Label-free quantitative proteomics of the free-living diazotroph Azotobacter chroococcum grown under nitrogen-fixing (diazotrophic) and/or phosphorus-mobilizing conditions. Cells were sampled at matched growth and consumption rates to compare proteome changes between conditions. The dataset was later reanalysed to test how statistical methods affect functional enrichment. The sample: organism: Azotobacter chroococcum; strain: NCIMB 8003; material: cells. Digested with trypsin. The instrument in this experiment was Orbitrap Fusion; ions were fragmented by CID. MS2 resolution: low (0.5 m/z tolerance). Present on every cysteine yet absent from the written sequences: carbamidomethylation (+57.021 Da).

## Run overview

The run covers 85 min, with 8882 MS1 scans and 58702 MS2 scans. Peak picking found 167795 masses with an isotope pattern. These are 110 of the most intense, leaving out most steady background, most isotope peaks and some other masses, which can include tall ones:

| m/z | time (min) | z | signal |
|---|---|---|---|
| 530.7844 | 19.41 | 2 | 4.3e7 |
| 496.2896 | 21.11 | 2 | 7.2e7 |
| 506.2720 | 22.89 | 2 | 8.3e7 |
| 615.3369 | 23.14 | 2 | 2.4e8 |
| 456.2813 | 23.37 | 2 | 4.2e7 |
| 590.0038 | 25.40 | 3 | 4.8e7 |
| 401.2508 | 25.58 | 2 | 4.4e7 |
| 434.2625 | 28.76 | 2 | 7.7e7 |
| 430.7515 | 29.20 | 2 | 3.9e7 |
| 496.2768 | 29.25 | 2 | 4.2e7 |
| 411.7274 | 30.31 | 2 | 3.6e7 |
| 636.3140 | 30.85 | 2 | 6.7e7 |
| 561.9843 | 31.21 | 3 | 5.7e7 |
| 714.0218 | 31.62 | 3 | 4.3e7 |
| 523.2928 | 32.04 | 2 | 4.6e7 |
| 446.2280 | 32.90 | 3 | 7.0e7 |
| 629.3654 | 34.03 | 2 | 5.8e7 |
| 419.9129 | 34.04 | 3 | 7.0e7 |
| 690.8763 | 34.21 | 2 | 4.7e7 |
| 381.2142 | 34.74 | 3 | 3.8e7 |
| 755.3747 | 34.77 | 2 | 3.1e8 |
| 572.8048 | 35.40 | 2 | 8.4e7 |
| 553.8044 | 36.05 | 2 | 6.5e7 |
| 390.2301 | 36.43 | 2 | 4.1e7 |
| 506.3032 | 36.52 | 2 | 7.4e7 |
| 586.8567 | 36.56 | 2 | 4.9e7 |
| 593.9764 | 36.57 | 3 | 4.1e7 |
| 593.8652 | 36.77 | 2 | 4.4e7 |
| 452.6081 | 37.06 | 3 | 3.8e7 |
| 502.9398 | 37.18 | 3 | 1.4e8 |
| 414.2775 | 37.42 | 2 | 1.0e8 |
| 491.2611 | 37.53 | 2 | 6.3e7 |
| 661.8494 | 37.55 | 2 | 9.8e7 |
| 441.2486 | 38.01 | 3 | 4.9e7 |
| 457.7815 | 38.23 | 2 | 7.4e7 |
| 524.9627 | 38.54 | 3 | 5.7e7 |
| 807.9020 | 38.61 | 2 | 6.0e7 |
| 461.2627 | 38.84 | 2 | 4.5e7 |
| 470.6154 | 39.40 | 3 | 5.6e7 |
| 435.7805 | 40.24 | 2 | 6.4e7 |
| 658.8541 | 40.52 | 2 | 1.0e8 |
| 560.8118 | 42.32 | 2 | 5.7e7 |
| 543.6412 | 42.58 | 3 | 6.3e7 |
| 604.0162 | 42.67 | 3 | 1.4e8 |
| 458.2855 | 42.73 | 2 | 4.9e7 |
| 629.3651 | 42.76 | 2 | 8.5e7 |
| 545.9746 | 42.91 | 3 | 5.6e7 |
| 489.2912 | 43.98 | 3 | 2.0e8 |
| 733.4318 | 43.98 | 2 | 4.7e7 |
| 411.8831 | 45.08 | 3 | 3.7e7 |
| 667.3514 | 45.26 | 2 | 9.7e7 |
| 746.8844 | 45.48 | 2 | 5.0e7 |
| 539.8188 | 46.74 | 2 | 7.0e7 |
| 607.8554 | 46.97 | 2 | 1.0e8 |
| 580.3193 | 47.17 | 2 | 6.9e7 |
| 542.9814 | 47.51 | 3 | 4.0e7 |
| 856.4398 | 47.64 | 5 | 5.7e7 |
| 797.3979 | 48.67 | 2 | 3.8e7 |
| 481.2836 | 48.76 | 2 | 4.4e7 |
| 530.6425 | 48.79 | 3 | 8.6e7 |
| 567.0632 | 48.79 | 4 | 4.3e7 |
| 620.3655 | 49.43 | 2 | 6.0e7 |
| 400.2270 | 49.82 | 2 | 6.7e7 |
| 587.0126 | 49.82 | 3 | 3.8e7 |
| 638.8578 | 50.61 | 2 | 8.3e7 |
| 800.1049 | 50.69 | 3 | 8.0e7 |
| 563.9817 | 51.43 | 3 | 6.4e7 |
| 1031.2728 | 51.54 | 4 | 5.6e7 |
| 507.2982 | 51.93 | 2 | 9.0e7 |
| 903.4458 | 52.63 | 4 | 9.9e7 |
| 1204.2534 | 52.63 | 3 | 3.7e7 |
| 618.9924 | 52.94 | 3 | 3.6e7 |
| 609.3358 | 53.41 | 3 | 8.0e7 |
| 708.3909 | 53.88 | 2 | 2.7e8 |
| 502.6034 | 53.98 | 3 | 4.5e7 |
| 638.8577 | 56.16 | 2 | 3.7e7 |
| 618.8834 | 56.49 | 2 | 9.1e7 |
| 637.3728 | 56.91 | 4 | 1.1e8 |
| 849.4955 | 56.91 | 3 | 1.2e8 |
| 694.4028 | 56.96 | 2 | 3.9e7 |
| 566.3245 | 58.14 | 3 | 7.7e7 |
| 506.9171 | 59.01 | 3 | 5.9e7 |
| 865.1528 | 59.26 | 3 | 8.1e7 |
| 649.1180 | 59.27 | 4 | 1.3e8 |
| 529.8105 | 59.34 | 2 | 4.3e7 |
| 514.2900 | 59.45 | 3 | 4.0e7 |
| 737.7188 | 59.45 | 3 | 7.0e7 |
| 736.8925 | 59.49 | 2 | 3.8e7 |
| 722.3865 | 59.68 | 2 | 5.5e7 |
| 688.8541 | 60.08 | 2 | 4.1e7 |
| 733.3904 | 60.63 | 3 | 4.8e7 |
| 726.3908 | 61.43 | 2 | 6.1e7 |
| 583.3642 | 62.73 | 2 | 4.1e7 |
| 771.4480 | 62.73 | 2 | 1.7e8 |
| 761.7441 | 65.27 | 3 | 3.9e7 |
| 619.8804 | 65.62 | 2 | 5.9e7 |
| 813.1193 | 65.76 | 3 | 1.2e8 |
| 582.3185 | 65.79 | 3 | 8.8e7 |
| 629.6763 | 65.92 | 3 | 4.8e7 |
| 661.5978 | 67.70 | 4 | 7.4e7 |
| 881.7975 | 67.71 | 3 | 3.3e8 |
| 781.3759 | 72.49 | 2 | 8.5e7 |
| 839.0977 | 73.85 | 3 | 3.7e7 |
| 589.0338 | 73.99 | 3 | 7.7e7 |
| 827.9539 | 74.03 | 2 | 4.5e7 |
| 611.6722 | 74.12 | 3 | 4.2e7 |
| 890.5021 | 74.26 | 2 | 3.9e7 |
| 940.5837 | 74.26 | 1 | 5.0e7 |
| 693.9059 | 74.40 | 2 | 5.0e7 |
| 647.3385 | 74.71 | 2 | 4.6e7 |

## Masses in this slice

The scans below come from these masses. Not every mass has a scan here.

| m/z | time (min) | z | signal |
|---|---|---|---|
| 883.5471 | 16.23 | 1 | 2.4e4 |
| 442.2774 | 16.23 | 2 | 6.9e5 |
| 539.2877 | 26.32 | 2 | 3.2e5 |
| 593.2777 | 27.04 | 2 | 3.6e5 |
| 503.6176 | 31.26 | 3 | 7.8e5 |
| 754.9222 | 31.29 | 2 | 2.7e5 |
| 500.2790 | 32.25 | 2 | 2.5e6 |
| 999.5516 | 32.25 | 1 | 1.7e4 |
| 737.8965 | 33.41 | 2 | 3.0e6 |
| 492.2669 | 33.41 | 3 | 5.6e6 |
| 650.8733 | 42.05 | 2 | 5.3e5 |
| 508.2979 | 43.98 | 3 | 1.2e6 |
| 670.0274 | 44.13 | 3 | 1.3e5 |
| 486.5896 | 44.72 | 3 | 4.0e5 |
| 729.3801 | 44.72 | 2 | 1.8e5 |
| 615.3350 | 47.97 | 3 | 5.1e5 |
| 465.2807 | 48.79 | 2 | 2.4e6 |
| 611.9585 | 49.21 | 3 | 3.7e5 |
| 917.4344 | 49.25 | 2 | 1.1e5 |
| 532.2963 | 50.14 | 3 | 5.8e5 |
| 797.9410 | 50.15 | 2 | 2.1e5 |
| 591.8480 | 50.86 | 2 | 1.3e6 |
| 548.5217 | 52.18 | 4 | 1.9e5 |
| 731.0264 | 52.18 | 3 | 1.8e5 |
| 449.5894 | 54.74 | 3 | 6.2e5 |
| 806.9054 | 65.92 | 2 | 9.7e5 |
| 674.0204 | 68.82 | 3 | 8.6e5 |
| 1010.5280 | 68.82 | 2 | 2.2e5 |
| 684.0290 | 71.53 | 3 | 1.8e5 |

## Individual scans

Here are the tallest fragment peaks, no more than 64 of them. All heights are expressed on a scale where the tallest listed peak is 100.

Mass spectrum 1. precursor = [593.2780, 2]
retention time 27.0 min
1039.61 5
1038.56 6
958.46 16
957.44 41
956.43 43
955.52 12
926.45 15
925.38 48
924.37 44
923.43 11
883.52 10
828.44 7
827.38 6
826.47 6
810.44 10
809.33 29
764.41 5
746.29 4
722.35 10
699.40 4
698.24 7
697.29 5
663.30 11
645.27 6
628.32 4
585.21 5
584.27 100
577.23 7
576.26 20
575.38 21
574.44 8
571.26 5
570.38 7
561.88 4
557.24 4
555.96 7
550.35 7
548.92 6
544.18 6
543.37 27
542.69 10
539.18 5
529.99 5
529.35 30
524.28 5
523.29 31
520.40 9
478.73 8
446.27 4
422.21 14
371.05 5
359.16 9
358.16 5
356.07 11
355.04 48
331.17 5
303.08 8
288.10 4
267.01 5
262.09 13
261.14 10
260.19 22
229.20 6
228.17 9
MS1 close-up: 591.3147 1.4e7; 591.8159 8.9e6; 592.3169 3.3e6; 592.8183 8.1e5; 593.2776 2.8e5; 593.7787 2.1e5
Fragment ions:
mz,ion
262.09,y2
359.16,b4-H2O
422.21,y3
446.27,b5-H2O
478.73,y8²⁺
520.40,y9-H2O²⁺
523.29,y4
524.28,y4 13C
529.35,y9²⁺
584.27,p-H2O²⁺
645.27,b7-H2O
663.30,b7
722.35,y6
746.29,b8-H2O
764.41,b8
809.33,y7
810.44,y7 13C
924.37,b9
956.43,y8
Candidate: GATFSQATCSR - very strong

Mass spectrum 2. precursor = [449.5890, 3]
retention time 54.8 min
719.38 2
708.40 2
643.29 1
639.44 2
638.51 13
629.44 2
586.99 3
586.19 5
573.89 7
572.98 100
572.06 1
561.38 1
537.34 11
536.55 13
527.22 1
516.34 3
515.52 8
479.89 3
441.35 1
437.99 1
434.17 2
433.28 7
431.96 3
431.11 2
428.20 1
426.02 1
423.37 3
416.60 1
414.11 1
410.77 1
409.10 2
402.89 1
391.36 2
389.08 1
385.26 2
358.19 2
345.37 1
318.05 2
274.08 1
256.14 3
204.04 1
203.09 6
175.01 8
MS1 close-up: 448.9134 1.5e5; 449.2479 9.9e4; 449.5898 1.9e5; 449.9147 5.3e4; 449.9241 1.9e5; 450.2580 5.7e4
Fragment ions:
mz,ion
175.01,a2
203.09,b2
318.05,b3
385.26,y3-H2O
423.37,y7²⁺
479.89,y8²⁺
515.52,y9²⁺
536.55,b10²⁺
572.98,y10²⁺
638.51,y11²⁺
Candidate: AMDALLSELKQK - very strong

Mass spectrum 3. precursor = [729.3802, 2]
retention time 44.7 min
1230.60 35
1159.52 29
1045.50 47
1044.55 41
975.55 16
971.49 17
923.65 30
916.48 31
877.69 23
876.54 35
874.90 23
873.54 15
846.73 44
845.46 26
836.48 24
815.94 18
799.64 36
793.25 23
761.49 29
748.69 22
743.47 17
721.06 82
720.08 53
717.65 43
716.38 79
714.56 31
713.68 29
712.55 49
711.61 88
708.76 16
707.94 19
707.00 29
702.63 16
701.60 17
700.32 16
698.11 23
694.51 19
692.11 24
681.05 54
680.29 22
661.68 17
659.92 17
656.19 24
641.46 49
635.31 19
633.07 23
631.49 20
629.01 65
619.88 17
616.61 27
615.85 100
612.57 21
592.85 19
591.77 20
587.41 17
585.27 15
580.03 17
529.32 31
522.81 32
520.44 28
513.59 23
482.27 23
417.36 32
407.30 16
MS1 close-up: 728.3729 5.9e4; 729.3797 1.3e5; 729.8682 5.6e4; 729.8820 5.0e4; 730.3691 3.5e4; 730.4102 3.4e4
Fragment ions:
mz,ion
417.36,y4
522.81,y10²⁺
585.27,a6
587.41,y6
615.85,y12²⁺
716.38,y7
720.08,p-H2O²⁺
845.46,y8
916.48,y9
1044.55,y10
1159.52,y11
1230.60,y12
Candidate: NIADQAEEAVRGGK - very strong

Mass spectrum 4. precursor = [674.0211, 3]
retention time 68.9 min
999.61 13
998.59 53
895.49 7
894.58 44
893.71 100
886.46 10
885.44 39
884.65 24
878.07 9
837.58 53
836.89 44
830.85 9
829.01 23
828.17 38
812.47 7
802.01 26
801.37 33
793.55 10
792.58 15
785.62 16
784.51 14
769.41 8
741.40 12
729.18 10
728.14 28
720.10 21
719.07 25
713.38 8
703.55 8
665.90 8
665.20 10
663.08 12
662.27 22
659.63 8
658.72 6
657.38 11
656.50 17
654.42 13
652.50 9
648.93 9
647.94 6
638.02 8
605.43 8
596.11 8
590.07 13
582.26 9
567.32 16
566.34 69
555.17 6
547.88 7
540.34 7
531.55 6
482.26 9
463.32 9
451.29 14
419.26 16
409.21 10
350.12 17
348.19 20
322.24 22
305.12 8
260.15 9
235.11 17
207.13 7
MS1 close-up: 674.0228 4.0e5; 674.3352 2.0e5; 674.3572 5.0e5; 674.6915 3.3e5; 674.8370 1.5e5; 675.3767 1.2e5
Fragment ions:
mz,ion
207.13,a2
235.11,b2
348.19,b3
419.26,b4
451.29,y3
531.55,y9-H2O²⁺
540.34,y9²⁺
566.34,y4
567.32,y4 13C
582.26,b5
596.11,y15³⁺
654.42,y11²⁺
713.38,b6
719.07,b13-H2O²⁺
728.14,b13²⁺
785.62,b14²⁺
792.58,y13-H2O²⁺
801.37,y13²⁺
836.89,y14²⁺
884.65,y15-H2O²⁺
893.71,y15²⁺
998.59,b9
999.61,b9 13C
Candidate: AYLAYMDLGKNTLDIYR - very strong

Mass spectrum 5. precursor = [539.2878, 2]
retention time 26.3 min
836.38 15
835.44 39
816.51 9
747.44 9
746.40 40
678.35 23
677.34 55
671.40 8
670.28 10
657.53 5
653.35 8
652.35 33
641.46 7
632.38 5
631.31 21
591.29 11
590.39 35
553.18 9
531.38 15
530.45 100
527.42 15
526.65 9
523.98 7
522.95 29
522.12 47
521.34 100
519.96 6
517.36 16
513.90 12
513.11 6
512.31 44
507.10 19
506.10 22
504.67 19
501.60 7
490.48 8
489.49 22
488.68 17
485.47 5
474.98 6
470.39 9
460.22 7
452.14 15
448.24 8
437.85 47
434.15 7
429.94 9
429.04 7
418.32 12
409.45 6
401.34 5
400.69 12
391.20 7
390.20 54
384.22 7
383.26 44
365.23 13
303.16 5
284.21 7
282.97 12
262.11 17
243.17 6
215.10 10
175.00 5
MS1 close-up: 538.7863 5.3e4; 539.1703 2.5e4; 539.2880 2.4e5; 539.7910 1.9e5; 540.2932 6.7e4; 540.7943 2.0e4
Fragment ions:
mz,ion
175.00,y1
215.10,a2
243.17,b2
262.11,y2
383.26,b4-H2O
384.22,b4-H2O 13C
390.20,y3
391.20,y3 13C
401.34,b4
418.32,y8²⁺
460.22,a5
474.98,y9²⁺
489.49,y4
490.48,y4 13C
530.45,p-H2O²⁺
590.39,y5
591.29,y5 13C
670.28,b7-H2O
677.34,y6
678.35,y6 13C
816.51,b8
835.44,y8
836.38,y8 13C
Candidate: EIGTSTVQSR - very strong

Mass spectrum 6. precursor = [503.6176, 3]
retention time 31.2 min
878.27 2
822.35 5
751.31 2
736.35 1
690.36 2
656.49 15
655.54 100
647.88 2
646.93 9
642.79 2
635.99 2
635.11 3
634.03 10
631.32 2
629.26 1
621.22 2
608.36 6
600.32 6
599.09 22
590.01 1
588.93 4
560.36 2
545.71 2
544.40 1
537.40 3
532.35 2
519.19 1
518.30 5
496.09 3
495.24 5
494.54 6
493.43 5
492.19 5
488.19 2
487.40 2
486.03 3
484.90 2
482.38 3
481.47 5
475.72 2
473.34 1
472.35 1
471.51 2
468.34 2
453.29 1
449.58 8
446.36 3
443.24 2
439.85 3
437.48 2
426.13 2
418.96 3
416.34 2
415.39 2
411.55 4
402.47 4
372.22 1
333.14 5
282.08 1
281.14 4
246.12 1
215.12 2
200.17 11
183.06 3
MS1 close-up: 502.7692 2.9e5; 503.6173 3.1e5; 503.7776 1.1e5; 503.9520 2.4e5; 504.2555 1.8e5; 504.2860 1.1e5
Fragment ions:
mz,ion
183.06,b2-NH3
200.17,b2
333.14,y3
446.36,y4
532.35,b10²⁺
588.93,b11²⁺
655.54,y12²⁺
Candidate: AQPKAPINENISAR - very strong

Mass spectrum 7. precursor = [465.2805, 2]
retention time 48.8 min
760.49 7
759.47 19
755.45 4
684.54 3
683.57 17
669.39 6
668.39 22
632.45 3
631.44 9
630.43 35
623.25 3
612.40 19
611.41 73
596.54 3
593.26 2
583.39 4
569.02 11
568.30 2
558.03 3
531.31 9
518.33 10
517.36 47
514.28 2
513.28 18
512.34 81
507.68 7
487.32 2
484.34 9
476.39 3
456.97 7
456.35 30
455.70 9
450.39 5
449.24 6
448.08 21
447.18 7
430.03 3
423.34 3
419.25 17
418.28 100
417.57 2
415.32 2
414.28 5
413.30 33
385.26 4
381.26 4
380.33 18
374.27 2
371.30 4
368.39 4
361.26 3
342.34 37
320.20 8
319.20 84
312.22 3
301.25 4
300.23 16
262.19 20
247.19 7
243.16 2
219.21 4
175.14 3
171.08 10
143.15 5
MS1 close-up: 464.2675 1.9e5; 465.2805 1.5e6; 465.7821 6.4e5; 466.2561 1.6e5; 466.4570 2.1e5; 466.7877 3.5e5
Fragment ions:
mz,ion
143.15,a2
171.08,b2
175.14,y1
262.19,y2
300.23,b3
319.20,y3
380.33,y7²⁺
385.26,a4
413.30,b4
414.28,b4 13C
418.28,y4
419.25,y4 13C
456.35,p-H2O²⁺
484.34,a5
512.34,b5
513.28,b5 13C
517.36,y5
518.33,y5 13C
583.39,a6
611.41,b6
630.43,y6
631.44,y6 13C
668.39,b7
669.39,b7 13C
755.45,b8
759.47,y7
760.49,y7 13C
Candidate: GLELVVGSR - very strong

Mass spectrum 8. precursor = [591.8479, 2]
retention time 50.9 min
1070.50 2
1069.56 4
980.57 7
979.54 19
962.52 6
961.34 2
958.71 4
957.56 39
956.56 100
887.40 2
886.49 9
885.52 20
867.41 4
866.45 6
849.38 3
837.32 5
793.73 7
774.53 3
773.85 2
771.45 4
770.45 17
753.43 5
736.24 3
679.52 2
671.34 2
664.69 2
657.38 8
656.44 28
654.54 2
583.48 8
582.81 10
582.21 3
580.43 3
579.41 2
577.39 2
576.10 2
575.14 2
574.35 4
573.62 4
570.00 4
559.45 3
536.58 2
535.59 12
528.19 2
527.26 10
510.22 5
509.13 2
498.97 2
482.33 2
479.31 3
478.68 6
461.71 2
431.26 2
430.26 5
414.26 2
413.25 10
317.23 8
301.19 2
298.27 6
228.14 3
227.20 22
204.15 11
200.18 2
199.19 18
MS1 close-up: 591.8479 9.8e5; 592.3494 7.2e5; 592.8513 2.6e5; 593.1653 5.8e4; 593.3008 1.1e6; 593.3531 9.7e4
Fragment ions:
mz,ion
199.19,a2
204.15,y2
227.20,b2
298.27,b3
317.23,y3
413.25,b4
414.26,b4 13C
430.26,y4
431.26,y4 13C
510.22,b5-NH3
527.26,b5
528.19,b5 13C
535.59,y10²⁺
559.45,y5
582.81,p-H2O²⁺
656.44,y6
657.38,y6 13C
770.45,y7
771.45,y7 13C
849.38,b8-NH3
866.45,b8
885.52,y8
886.49,y8 13C
956.56,y9
957.56,y9 13C
962.52,b9-NH3
979.54,b9
980.57,b9 13C
1069.56,y10
1070.50,y10 13C
Candidate: LLADNPELIGK - moderate or LLADNPELLGK - very weak

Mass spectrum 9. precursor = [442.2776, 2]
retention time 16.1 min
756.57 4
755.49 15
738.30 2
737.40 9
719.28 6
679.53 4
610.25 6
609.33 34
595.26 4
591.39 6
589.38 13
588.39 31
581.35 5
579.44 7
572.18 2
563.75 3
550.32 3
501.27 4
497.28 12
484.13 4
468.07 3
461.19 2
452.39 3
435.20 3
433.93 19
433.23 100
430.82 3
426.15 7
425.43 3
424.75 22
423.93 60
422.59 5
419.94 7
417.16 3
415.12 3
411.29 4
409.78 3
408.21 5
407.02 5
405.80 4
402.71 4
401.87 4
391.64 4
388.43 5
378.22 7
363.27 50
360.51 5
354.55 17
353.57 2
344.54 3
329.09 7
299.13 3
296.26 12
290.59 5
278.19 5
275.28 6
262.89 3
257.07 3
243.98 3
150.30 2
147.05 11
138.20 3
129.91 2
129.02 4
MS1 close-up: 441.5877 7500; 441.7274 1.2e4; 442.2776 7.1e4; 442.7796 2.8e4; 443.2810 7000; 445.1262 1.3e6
Fragment ions:
mz,ion
147.05,y1
275.28,y2
278.19,b3-H2O
296.26,b3
363.27,y6²⁺
388.43,y3
433.23,p-H2O²⁺
581.35,a6
588.39,y5
589.38,y5 13C
591.39,b6-H2O
609.33,b6
610.25,b6 13C
737.40,b7
738.30,b7 13C
Candidate: TGHSLIKK - very strong

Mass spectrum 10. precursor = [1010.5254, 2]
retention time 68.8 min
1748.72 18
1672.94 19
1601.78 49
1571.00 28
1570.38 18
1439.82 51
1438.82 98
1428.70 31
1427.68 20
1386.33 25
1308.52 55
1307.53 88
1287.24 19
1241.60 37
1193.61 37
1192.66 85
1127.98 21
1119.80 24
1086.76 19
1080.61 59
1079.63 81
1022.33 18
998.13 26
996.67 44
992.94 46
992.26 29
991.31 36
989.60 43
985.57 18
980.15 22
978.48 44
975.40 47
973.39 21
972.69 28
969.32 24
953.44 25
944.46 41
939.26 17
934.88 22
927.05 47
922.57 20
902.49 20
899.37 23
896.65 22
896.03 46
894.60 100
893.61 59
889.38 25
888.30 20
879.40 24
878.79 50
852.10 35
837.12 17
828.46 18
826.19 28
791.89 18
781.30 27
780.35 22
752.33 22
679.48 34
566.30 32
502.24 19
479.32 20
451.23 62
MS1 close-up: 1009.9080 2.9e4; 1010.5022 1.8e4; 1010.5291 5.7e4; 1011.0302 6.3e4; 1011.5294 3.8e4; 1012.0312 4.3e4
Same neutral mass as scan 4, in a different charge state and at about the same time. Recurring here: that scan's y3, y4, y14²⁺ and y15²⁺.
Fragment ions:
mz,ion
451.23,y3
566.30,y4
679.48,y5
780.35,y6
828.46,b7
837.12,y14²⁺
893.61,y15²⁺
894.60,y7
975.40,y16²⁺
1079.63,y9
1080.61,y9 13C
1192.66,y10
1193.61,y10 13C
1307.53,y11
1308.52,y11 13C
1438.82,y12
1439.82,y12 13C
1601.78,y13
1672.94,y14
Candidate: AYLAYMDLGKNTLDIYR - very strong

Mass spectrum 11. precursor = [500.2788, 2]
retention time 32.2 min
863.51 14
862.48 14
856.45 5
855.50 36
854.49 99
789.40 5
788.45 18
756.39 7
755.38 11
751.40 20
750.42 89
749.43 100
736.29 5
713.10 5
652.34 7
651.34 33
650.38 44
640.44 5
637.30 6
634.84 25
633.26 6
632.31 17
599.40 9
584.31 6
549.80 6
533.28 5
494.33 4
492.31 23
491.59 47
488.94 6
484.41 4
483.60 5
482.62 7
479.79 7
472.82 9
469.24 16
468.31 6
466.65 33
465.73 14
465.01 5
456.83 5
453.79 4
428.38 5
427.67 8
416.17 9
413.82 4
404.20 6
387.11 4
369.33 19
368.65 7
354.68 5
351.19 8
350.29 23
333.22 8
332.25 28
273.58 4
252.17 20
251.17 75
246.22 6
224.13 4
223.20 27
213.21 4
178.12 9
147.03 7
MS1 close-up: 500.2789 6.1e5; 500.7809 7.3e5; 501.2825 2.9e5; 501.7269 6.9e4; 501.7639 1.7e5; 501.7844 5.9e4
Fragment ions:
mz,ion
223.20,a2
251.17,b2
332.25,b3-H2O
350.29,b3
351.19,b3 13C
416.17,y4
491.59,p-H2O²⁺
584.31,b5
632.31,y6-H2O
650.38,y6
749.43,y7
862.48,y8
Candidate: HLVFSPSGR - strong

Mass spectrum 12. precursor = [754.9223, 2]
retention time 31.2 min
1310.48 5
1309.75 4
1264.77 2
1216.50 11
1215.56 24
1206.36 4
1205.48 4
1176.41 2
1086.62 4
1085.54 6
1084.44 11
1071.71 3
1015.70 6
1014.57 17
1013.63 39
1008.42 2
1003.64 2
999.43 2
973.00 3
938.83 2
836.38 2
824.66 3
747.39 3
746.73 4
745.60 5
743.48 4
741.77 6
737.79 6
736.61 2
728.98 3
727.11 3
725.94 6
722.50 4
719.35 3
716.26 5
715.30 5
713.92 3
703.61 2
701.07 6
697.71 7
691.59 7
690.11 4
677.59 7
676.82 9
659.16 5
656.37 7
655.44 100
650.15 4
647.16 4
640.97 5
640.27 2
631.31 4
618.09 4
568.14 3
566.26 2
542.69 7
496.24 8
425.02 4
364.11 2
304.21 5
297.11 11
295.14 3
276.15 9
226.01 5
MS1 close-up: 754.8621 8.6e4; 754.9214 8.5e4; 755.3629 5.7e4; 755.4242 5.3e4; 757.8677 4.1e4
Fragment ions:
mz,ion
297.11,b3
496.24,b5
655.44,y12²⁺
1013.63,y9
1014.57,y9 13C
1084.44,y10
1085.54,y10 13C
1309.75,y12
Candidate: AQPKAPINENISAR - strong

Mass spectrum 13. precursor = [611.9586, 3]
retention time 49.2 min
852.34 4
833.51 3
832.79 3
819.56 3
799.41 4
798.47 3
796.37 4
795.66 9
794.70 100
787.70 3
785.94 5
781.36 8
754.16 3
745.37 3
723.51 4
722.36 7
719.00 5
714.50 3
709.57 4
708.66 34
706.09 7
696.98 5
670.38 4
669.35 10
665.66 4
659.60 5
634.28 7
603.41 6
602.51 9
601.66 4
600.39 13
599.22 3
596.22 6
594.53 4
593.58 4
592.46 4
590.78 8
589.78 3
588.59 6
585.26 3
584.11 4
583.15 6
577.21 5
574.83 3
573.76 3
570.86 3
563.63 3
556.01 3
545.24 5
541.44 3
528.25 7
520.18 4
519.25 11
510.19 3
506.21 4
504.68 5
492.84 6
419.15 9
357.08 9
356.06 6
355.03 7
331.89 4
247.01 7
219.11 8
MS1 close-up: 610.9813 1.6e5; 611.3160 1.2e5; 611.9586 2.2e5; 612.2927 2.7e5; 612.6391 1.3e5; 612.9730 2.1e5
Fragment ions:
mz,ion
219.11,a2
247.01,b2
419.15,b4
506.21,y4
600.39,y9-H2O²⁺
669.35,y5
670.38,y5 13C
708.66,y11²⁺
745.37,b7
781.36,y6-NH3
794.70,y13²⁺
798.47,y6
Candidate: DMGDPTQKYEYVYPK - very strong

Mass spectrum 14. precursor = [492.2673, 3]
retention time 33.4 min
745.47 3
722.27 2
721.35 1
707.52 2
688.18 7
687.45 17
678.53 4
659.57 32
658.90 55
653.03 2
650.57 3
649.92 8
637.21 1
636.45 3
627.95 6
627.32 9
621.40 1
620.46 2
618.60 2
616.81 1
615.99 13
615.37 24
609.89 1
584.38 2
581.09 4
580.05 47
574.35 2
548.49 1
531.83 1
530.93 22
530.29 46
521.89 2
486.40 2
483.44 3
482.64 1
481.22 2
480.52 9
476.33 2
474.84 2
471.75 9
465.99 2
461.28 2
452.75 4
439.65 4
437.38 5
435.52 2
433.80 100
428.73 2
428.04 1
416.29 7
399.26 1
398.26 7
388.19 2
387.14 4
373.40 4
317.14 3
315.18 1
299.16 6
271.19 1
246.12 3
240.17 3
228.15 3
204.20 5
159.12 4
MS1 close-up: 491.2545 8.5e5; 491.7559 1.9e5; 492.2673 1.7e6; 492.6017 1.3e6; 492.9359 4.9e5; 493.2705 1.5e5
Fragment ions:
mz,ion
204.20,y2
228.15,b3-H2O
246.12,b3
299.16,b4-H2O
317.14,b4
373.40,y7²⁺
398.26,b5-H2O
399.26,b5-H2O 13C
416.29,b5
437.38,y8²⁺
530.29,y9²⁺
580.05,y10²⁺
615.37,y11²⁺
627.32,b12-H2O²⁺
636.45,b12²⁺
649.92,y12-H2O²⁺
658.90,y12²⁺
687.45,y13²⁺
745.47,y7
Candidate: TGSAVWQGNLKEGK - very strong

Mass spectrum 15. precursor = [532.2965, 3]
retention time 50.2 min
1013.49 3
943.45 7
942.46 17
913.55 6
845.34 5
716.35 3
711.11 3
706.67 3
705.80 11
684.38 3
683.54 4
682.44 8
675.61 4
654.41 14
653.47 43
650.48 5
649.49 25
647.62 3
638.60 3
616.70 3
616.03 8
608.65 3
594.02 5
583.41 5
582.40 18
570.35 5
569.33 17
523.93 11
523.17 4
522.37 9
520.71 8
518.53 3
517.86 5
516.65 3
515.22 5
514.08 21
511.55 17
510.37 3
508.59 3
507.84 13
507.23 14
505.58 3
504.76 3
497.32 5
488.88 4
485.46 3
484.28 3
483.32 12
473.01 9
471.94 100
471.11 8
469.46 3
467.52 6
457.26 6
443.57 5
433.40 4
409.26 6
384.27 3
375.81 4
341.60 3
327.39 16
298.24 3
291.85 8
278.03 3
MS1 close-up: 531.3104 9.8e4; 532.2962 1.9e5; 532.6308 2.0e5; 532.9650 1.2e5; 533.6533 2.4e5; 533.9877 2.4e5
Fragment ions:
mz,ion
291.85,b5²⁺
327.39,b6²⁺
375.81,b7²⁺
384.27,b3
409.26,y3
457.26,b8²⁺
471.94,y7²⁺
483.32,b4
484.28,b4 13C
507.23,y8²⁺
514.08,b9²⁺
569.33,y4
570.35,y4 13C
582.40,b5
583.41,b5 13C
594.02,b10²⁺
653.47,b6
654.41,b6 13C
682.44,y5
683.54,y5 13C
845.34,y6
913.55,b8
942.46,y7
943.45,y7 13C
1013.49,y8
Candidate: RVQVVAPYLCYAR - very strong

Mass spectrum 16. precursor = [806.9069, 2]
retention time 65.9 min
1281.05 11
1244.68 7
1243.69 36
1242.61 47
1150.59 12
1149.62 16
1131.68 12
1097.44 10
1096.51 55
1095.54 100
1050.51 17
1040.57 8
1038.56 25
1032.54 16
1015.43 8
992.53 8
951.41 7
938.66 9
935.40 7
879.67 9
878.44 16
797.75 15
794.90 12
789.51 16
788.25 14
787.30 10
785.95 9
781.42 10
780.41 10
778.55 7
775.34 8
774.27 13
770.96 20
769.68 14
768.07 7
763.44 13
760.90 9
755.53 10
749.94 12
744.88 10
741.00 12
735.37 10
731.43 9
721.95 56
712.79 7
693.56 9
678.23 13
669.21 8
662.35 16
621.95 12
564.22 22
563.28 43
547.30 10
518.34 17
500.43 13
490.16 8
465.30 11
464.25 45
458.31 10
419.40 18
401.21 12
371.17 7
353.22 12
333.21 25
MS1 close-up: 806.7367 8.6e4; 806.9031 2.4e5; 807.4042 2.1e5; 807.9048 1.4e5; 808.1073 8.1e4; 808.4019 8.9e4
Fragment ions:
mz,ion
333.21,y3
353.22,b4-H2O
371.17,b4
464.25,y4
465.30,y4 13C
518.34,b5
547.30,a6
563.28,y5
621.95,y11²⁺
662.35,y6
712.79,y13-H2O²⁺
721.95,y13²⁺
735.37,b7
763.44,y7
878.44,y8
951.41,b9
1032.54,b10-H2O
1038.56,y9
1050.51,b10
1095.54,y10
1096.51,y10 13C
1149.62,b11
1150.59,b11 13C
1242.61,y11
1243.69,y11 13C
Candidate: AVSLFGCDTVVMGTR - very strong

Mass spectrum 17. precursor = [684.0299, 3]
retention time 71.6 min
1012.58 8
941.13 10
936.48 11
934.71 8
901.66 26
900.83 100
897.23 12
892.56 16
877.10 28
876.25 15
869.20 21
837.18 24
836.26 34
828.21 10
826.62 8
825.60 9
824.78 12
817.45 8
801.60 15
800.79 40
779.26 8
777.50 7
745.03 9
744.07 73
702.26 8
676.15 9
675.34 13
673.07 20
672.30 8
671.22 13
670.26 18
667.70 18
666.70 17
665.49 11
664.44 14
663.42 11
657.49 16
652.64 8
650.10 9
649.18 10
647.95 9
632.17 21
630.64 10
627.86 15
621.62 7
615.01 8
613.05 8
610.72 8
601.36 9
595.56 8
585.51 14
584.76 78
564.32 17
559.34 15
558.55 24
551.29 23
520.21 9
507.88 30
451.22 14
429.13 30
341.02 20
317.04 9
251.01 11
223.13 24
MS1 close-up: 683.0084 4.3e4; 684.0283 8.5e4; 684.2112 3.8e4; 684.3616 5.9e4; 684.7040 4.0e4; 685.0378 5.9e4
Fragment ions:
mz,ion
223.13,a2
251.01,b2
451.22,b4
507.88,y9²⁺
558.55,y10²⁺
564.32,b5
615.01,y11²⁺
675.34,b6-H2O
744.07,y13²⁺
800.79,y14²⁺
836.26,y15²⁺
900.83,y16²⁺
Candidate: SYEALEELTGNAEKVLQR - strong

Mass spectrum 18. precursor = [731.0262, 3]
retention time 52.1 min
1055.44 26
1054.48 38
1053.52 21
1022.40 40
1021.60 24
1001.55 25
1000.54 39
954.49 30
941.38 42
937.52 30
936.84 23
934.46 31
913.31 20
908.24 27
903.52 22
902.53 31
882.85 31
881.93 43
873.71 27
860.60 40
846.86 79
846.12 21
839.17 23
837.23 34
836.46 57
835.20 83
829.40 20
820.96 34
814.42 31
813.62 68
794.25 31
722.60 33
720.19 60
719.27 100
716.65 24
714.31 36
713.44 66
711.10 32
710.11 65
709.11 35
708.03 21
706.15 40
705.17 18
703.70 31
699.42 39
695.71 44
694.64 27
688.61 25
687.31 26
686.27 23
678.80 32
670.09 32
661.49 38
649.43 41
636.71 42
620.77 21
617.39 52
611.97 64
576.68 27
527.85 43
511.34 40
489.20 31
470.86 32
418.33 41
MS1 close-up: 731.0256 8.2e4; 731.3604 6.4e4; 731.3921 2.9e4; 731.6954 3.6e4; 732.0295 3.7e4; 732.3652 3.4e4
Fragment ions:
mz,ion
418.33,y3
489.20,y4
649.43,y5
678.80,b14²⁺
688.61,y19³⁺
694.64,y12-H2O²⁺
703.70,y12²⁺
813.62,y14²⁺
881.93,y15²⁺
934.46,y7
1021.60,y8
1053.52,b11-H2O
Candidate: QGVGSHGYGDLVSVWCAKDR - very strong

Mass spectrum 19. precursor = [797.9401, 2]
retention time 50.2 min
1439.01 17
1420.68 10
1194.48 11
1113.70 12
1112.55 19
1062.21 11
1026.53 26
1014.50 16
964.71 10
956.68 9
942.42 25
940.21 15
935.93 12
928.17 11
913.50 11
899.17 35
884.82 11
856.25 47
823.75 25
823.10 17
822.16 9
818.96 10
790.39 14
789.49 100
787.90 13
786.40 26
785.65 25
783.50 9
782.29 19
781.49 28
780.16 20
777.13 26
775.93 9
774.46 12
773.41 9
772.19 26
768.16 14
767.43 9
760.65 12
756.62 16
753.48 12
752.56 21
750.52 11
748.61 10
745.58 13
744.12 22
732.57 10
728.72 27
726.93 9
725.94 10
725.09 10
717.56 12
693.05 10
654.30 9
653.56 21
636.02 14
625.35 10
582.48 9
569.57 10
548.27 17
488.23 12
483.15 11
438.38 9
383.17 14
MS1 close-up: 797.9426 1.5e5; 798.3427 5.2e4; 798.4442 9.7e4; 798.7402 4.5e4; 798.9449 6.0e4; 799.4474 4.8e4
Same neutral mass as scan 15, in a different charge state and at about the same time. Shared peaks include scan 15's b4, b5, b6, b8 and y7.
Fragment ions:
mz,ion
483.15,b4
582.48,b5
653.56,b6
750.52,b7
913.50,b8
942.42,y7
1026.53,b9
1112.55,y9
1113.70,y9 13C
1420.68,b12
Candidate: RVQVVAPYLCYAR - very strong

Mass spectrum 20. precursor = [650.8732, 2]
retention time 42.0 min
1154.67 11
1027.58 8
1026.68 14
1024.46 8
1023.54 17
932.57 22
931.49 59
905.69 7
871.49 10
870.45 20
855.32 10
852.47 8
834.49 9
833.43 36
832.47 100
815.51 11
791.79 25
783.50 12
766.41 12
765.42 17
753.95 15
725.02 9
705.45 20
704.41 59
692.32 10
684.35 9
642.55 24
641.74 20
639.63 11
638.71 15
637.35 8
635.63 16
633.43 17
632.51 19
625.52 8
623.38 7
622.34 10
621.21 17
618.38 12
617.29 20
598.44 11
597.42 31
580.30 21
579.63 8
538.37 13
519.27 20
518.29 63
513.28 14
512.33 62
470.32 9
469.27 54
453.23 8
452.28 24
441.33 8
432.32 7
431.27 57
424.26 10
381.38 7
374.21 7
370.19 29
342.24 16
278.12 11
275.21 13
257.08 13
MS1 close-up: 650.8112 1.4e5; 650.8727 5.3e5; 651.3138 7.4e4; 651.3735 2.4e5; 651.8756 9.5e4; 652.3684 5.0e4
Fragment ions:
mz,ion
257.08,b3
275.21,y2
342.24,a4
370.19,b4
374.21,y3
431.27,y4
432.32,y4 13C
441.33,a5
452.28,b5-NH3
453.23,b5-NH3 13C
469.27,b5
470.32,b5 13C
518.29,y5
519.27,y5 13C
597.42,b6
598.44,b6 13C
617.29,y6
641.74,p-H2O²⁺
684.35,b7
704.41,y7
705.45,y7 13C
765.42,b8-H2O
783.50,b8
832.47,y8
833.43,y8 13C
852.47,b9-H2O
870.45,b9
871.49,b9 13C
931.49,y9
932.57,y9 13C
1026.68,b11 or y10-H2O
1154.67,b12
Candidate: AANLVQSVSGVQK - very strong

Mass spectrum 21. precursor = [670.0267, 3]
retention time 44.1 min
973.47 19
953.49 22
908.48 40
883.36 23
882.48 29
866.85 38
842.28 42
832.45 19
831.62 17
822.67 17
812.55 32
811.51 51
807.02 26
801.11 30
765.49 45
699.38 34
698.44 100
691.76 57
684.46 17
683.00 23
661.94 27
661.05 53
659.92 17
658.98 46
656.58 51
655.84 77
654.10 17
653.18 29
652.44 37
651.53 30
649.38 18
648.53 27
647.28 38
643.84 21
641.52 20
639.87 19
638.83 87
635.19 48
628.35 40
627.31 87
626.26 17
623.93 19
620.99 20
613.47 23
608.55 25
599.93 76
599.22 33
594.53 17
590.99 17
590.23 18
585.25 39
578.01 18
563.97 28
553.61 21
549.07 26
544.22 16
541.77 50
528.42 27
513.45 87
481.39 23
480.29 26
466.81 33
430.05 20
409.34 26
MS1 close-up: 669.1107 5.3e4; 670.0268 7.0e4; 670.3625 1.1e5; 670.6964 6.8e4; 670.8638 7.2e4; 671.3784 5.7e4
Fragment ions:
mz,ion
409.34,y3
480.29,y4
528.42,b10²⁺
599.22,y12²⁺ or b12²⁺
613.47,b5
627.31,y5
628.35,y5 13C
655.84,b13²⁺
684.46,b6
691.76,b14²⁺
698.44,y6
699.38,y6 13C
811.51,y7
866.85,y17²⁺
882.48,y8
953.49,y9
Candidate: LYAHKAQAGDAAIAFAYAR - very strong

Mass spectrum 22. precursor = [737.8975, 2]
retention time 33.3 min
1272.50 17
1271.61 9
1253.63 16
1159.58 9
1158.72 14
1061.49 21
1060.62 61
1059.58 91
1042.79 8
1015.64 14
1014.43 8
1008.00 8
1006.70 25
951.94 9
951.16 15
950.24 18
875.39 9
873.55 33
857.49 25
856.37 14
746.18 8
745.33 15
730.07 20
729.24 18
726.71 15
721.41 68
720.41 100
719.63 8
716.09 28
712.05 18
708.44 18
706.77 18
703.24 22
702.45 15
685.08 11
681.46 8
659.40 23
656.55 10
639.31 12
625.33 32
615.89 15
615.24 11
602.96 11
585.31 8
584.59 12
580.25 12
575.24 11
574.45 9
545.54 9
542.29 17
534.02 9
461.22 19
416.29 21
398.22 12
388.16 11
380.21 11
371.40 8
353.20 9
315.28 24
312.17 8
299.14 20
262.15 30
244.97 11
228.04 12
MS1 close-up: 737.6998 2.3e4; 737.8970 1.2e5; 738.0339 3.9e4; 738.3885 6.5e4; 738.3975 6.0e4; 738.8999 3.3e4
Fragment ions:
mz,ion
228.04,b3-H2O
299.14,b4-H2O
315.28,y3-H2O
388.16,a5
398.22,b5-H2O
416.29,b5
461.22,y4
574.45,y5
729.24,p-H2O²⁺
745.33,y7
746.18,y7 13C
873.55,y8
1014.43,b10
1042.79,y9-NH3
1059.58,y9
1060.62,y9 13C
1158.72,y10
1159.58,y10 13C
1253.63,b12-H2O
1271.61,b12
Candidate: TGSAVWQGNLKEGK - very strong

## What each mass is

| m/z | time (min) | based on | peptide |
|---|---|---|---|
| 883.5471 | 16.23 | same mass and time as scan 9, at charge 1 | TGHSLIKK |
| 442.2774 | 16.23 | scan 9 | TGHSLIKK |
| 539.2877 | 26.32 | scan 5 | EIGTSTVQSR |
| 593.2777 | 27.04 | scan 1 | GATFSQATCSR |
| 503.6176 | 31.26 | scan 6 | AQPKAPINENISAR |
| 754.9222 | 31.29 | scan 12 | AQPKAPINENISAR |
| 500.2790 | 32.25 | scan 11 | HLVFSPSGR |
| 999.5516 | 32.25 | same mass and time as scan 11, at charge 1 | HLVFSPSGR |
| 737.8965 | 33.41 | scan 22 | TGSAVWQGNLKEGK |
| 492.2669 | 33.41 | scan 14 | TGSAVWQGNLKEGK |
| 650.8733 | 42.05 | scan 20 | AANLVQSVSGVQK |
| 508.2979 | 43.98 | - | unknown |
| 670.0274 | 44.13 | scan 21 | LYAHKAQAGDAAIAFAYAR |
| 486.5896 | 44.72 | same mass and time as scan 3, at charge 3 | NIADQAEEAVRGGK |
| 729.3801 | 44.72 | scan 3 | NIADQAEEAVRGGK |
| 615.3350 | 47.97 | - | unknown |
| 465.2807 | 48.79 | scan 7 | GLELVVGSR |
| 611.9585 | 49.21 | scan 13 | DMGDPTQKYEYVYPK |
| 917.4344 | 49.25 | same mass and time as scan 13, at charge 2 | DMGDPTQKYEYVYPK |
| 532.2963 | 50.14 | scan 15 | RVQVVAPYLCYAR |
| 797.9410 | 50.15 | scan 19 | RVQVVAPYLCYAR |
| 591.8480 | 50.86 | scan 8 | LLADNPELIGK (I or L uncertain) |
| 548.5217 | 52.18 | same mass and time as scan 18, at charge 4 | QGVGSHGYGDLVSVWCAKDR |
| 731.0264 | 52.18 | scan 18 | QGVGSHGYGDLVSVWCAKDR |
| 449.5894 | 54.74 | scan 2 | AMDALLSELKQK |
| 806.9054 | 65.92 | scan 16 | AVSLFGCDTVVMGTR |
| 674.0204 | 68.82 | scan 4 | AYLAYMDLGKNTLDIYR |
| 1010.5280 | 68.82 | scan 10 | AYLAYMDLGKNTLDIYR |
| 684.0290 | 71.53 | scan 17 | SYEALEELTGNAEKVLQR |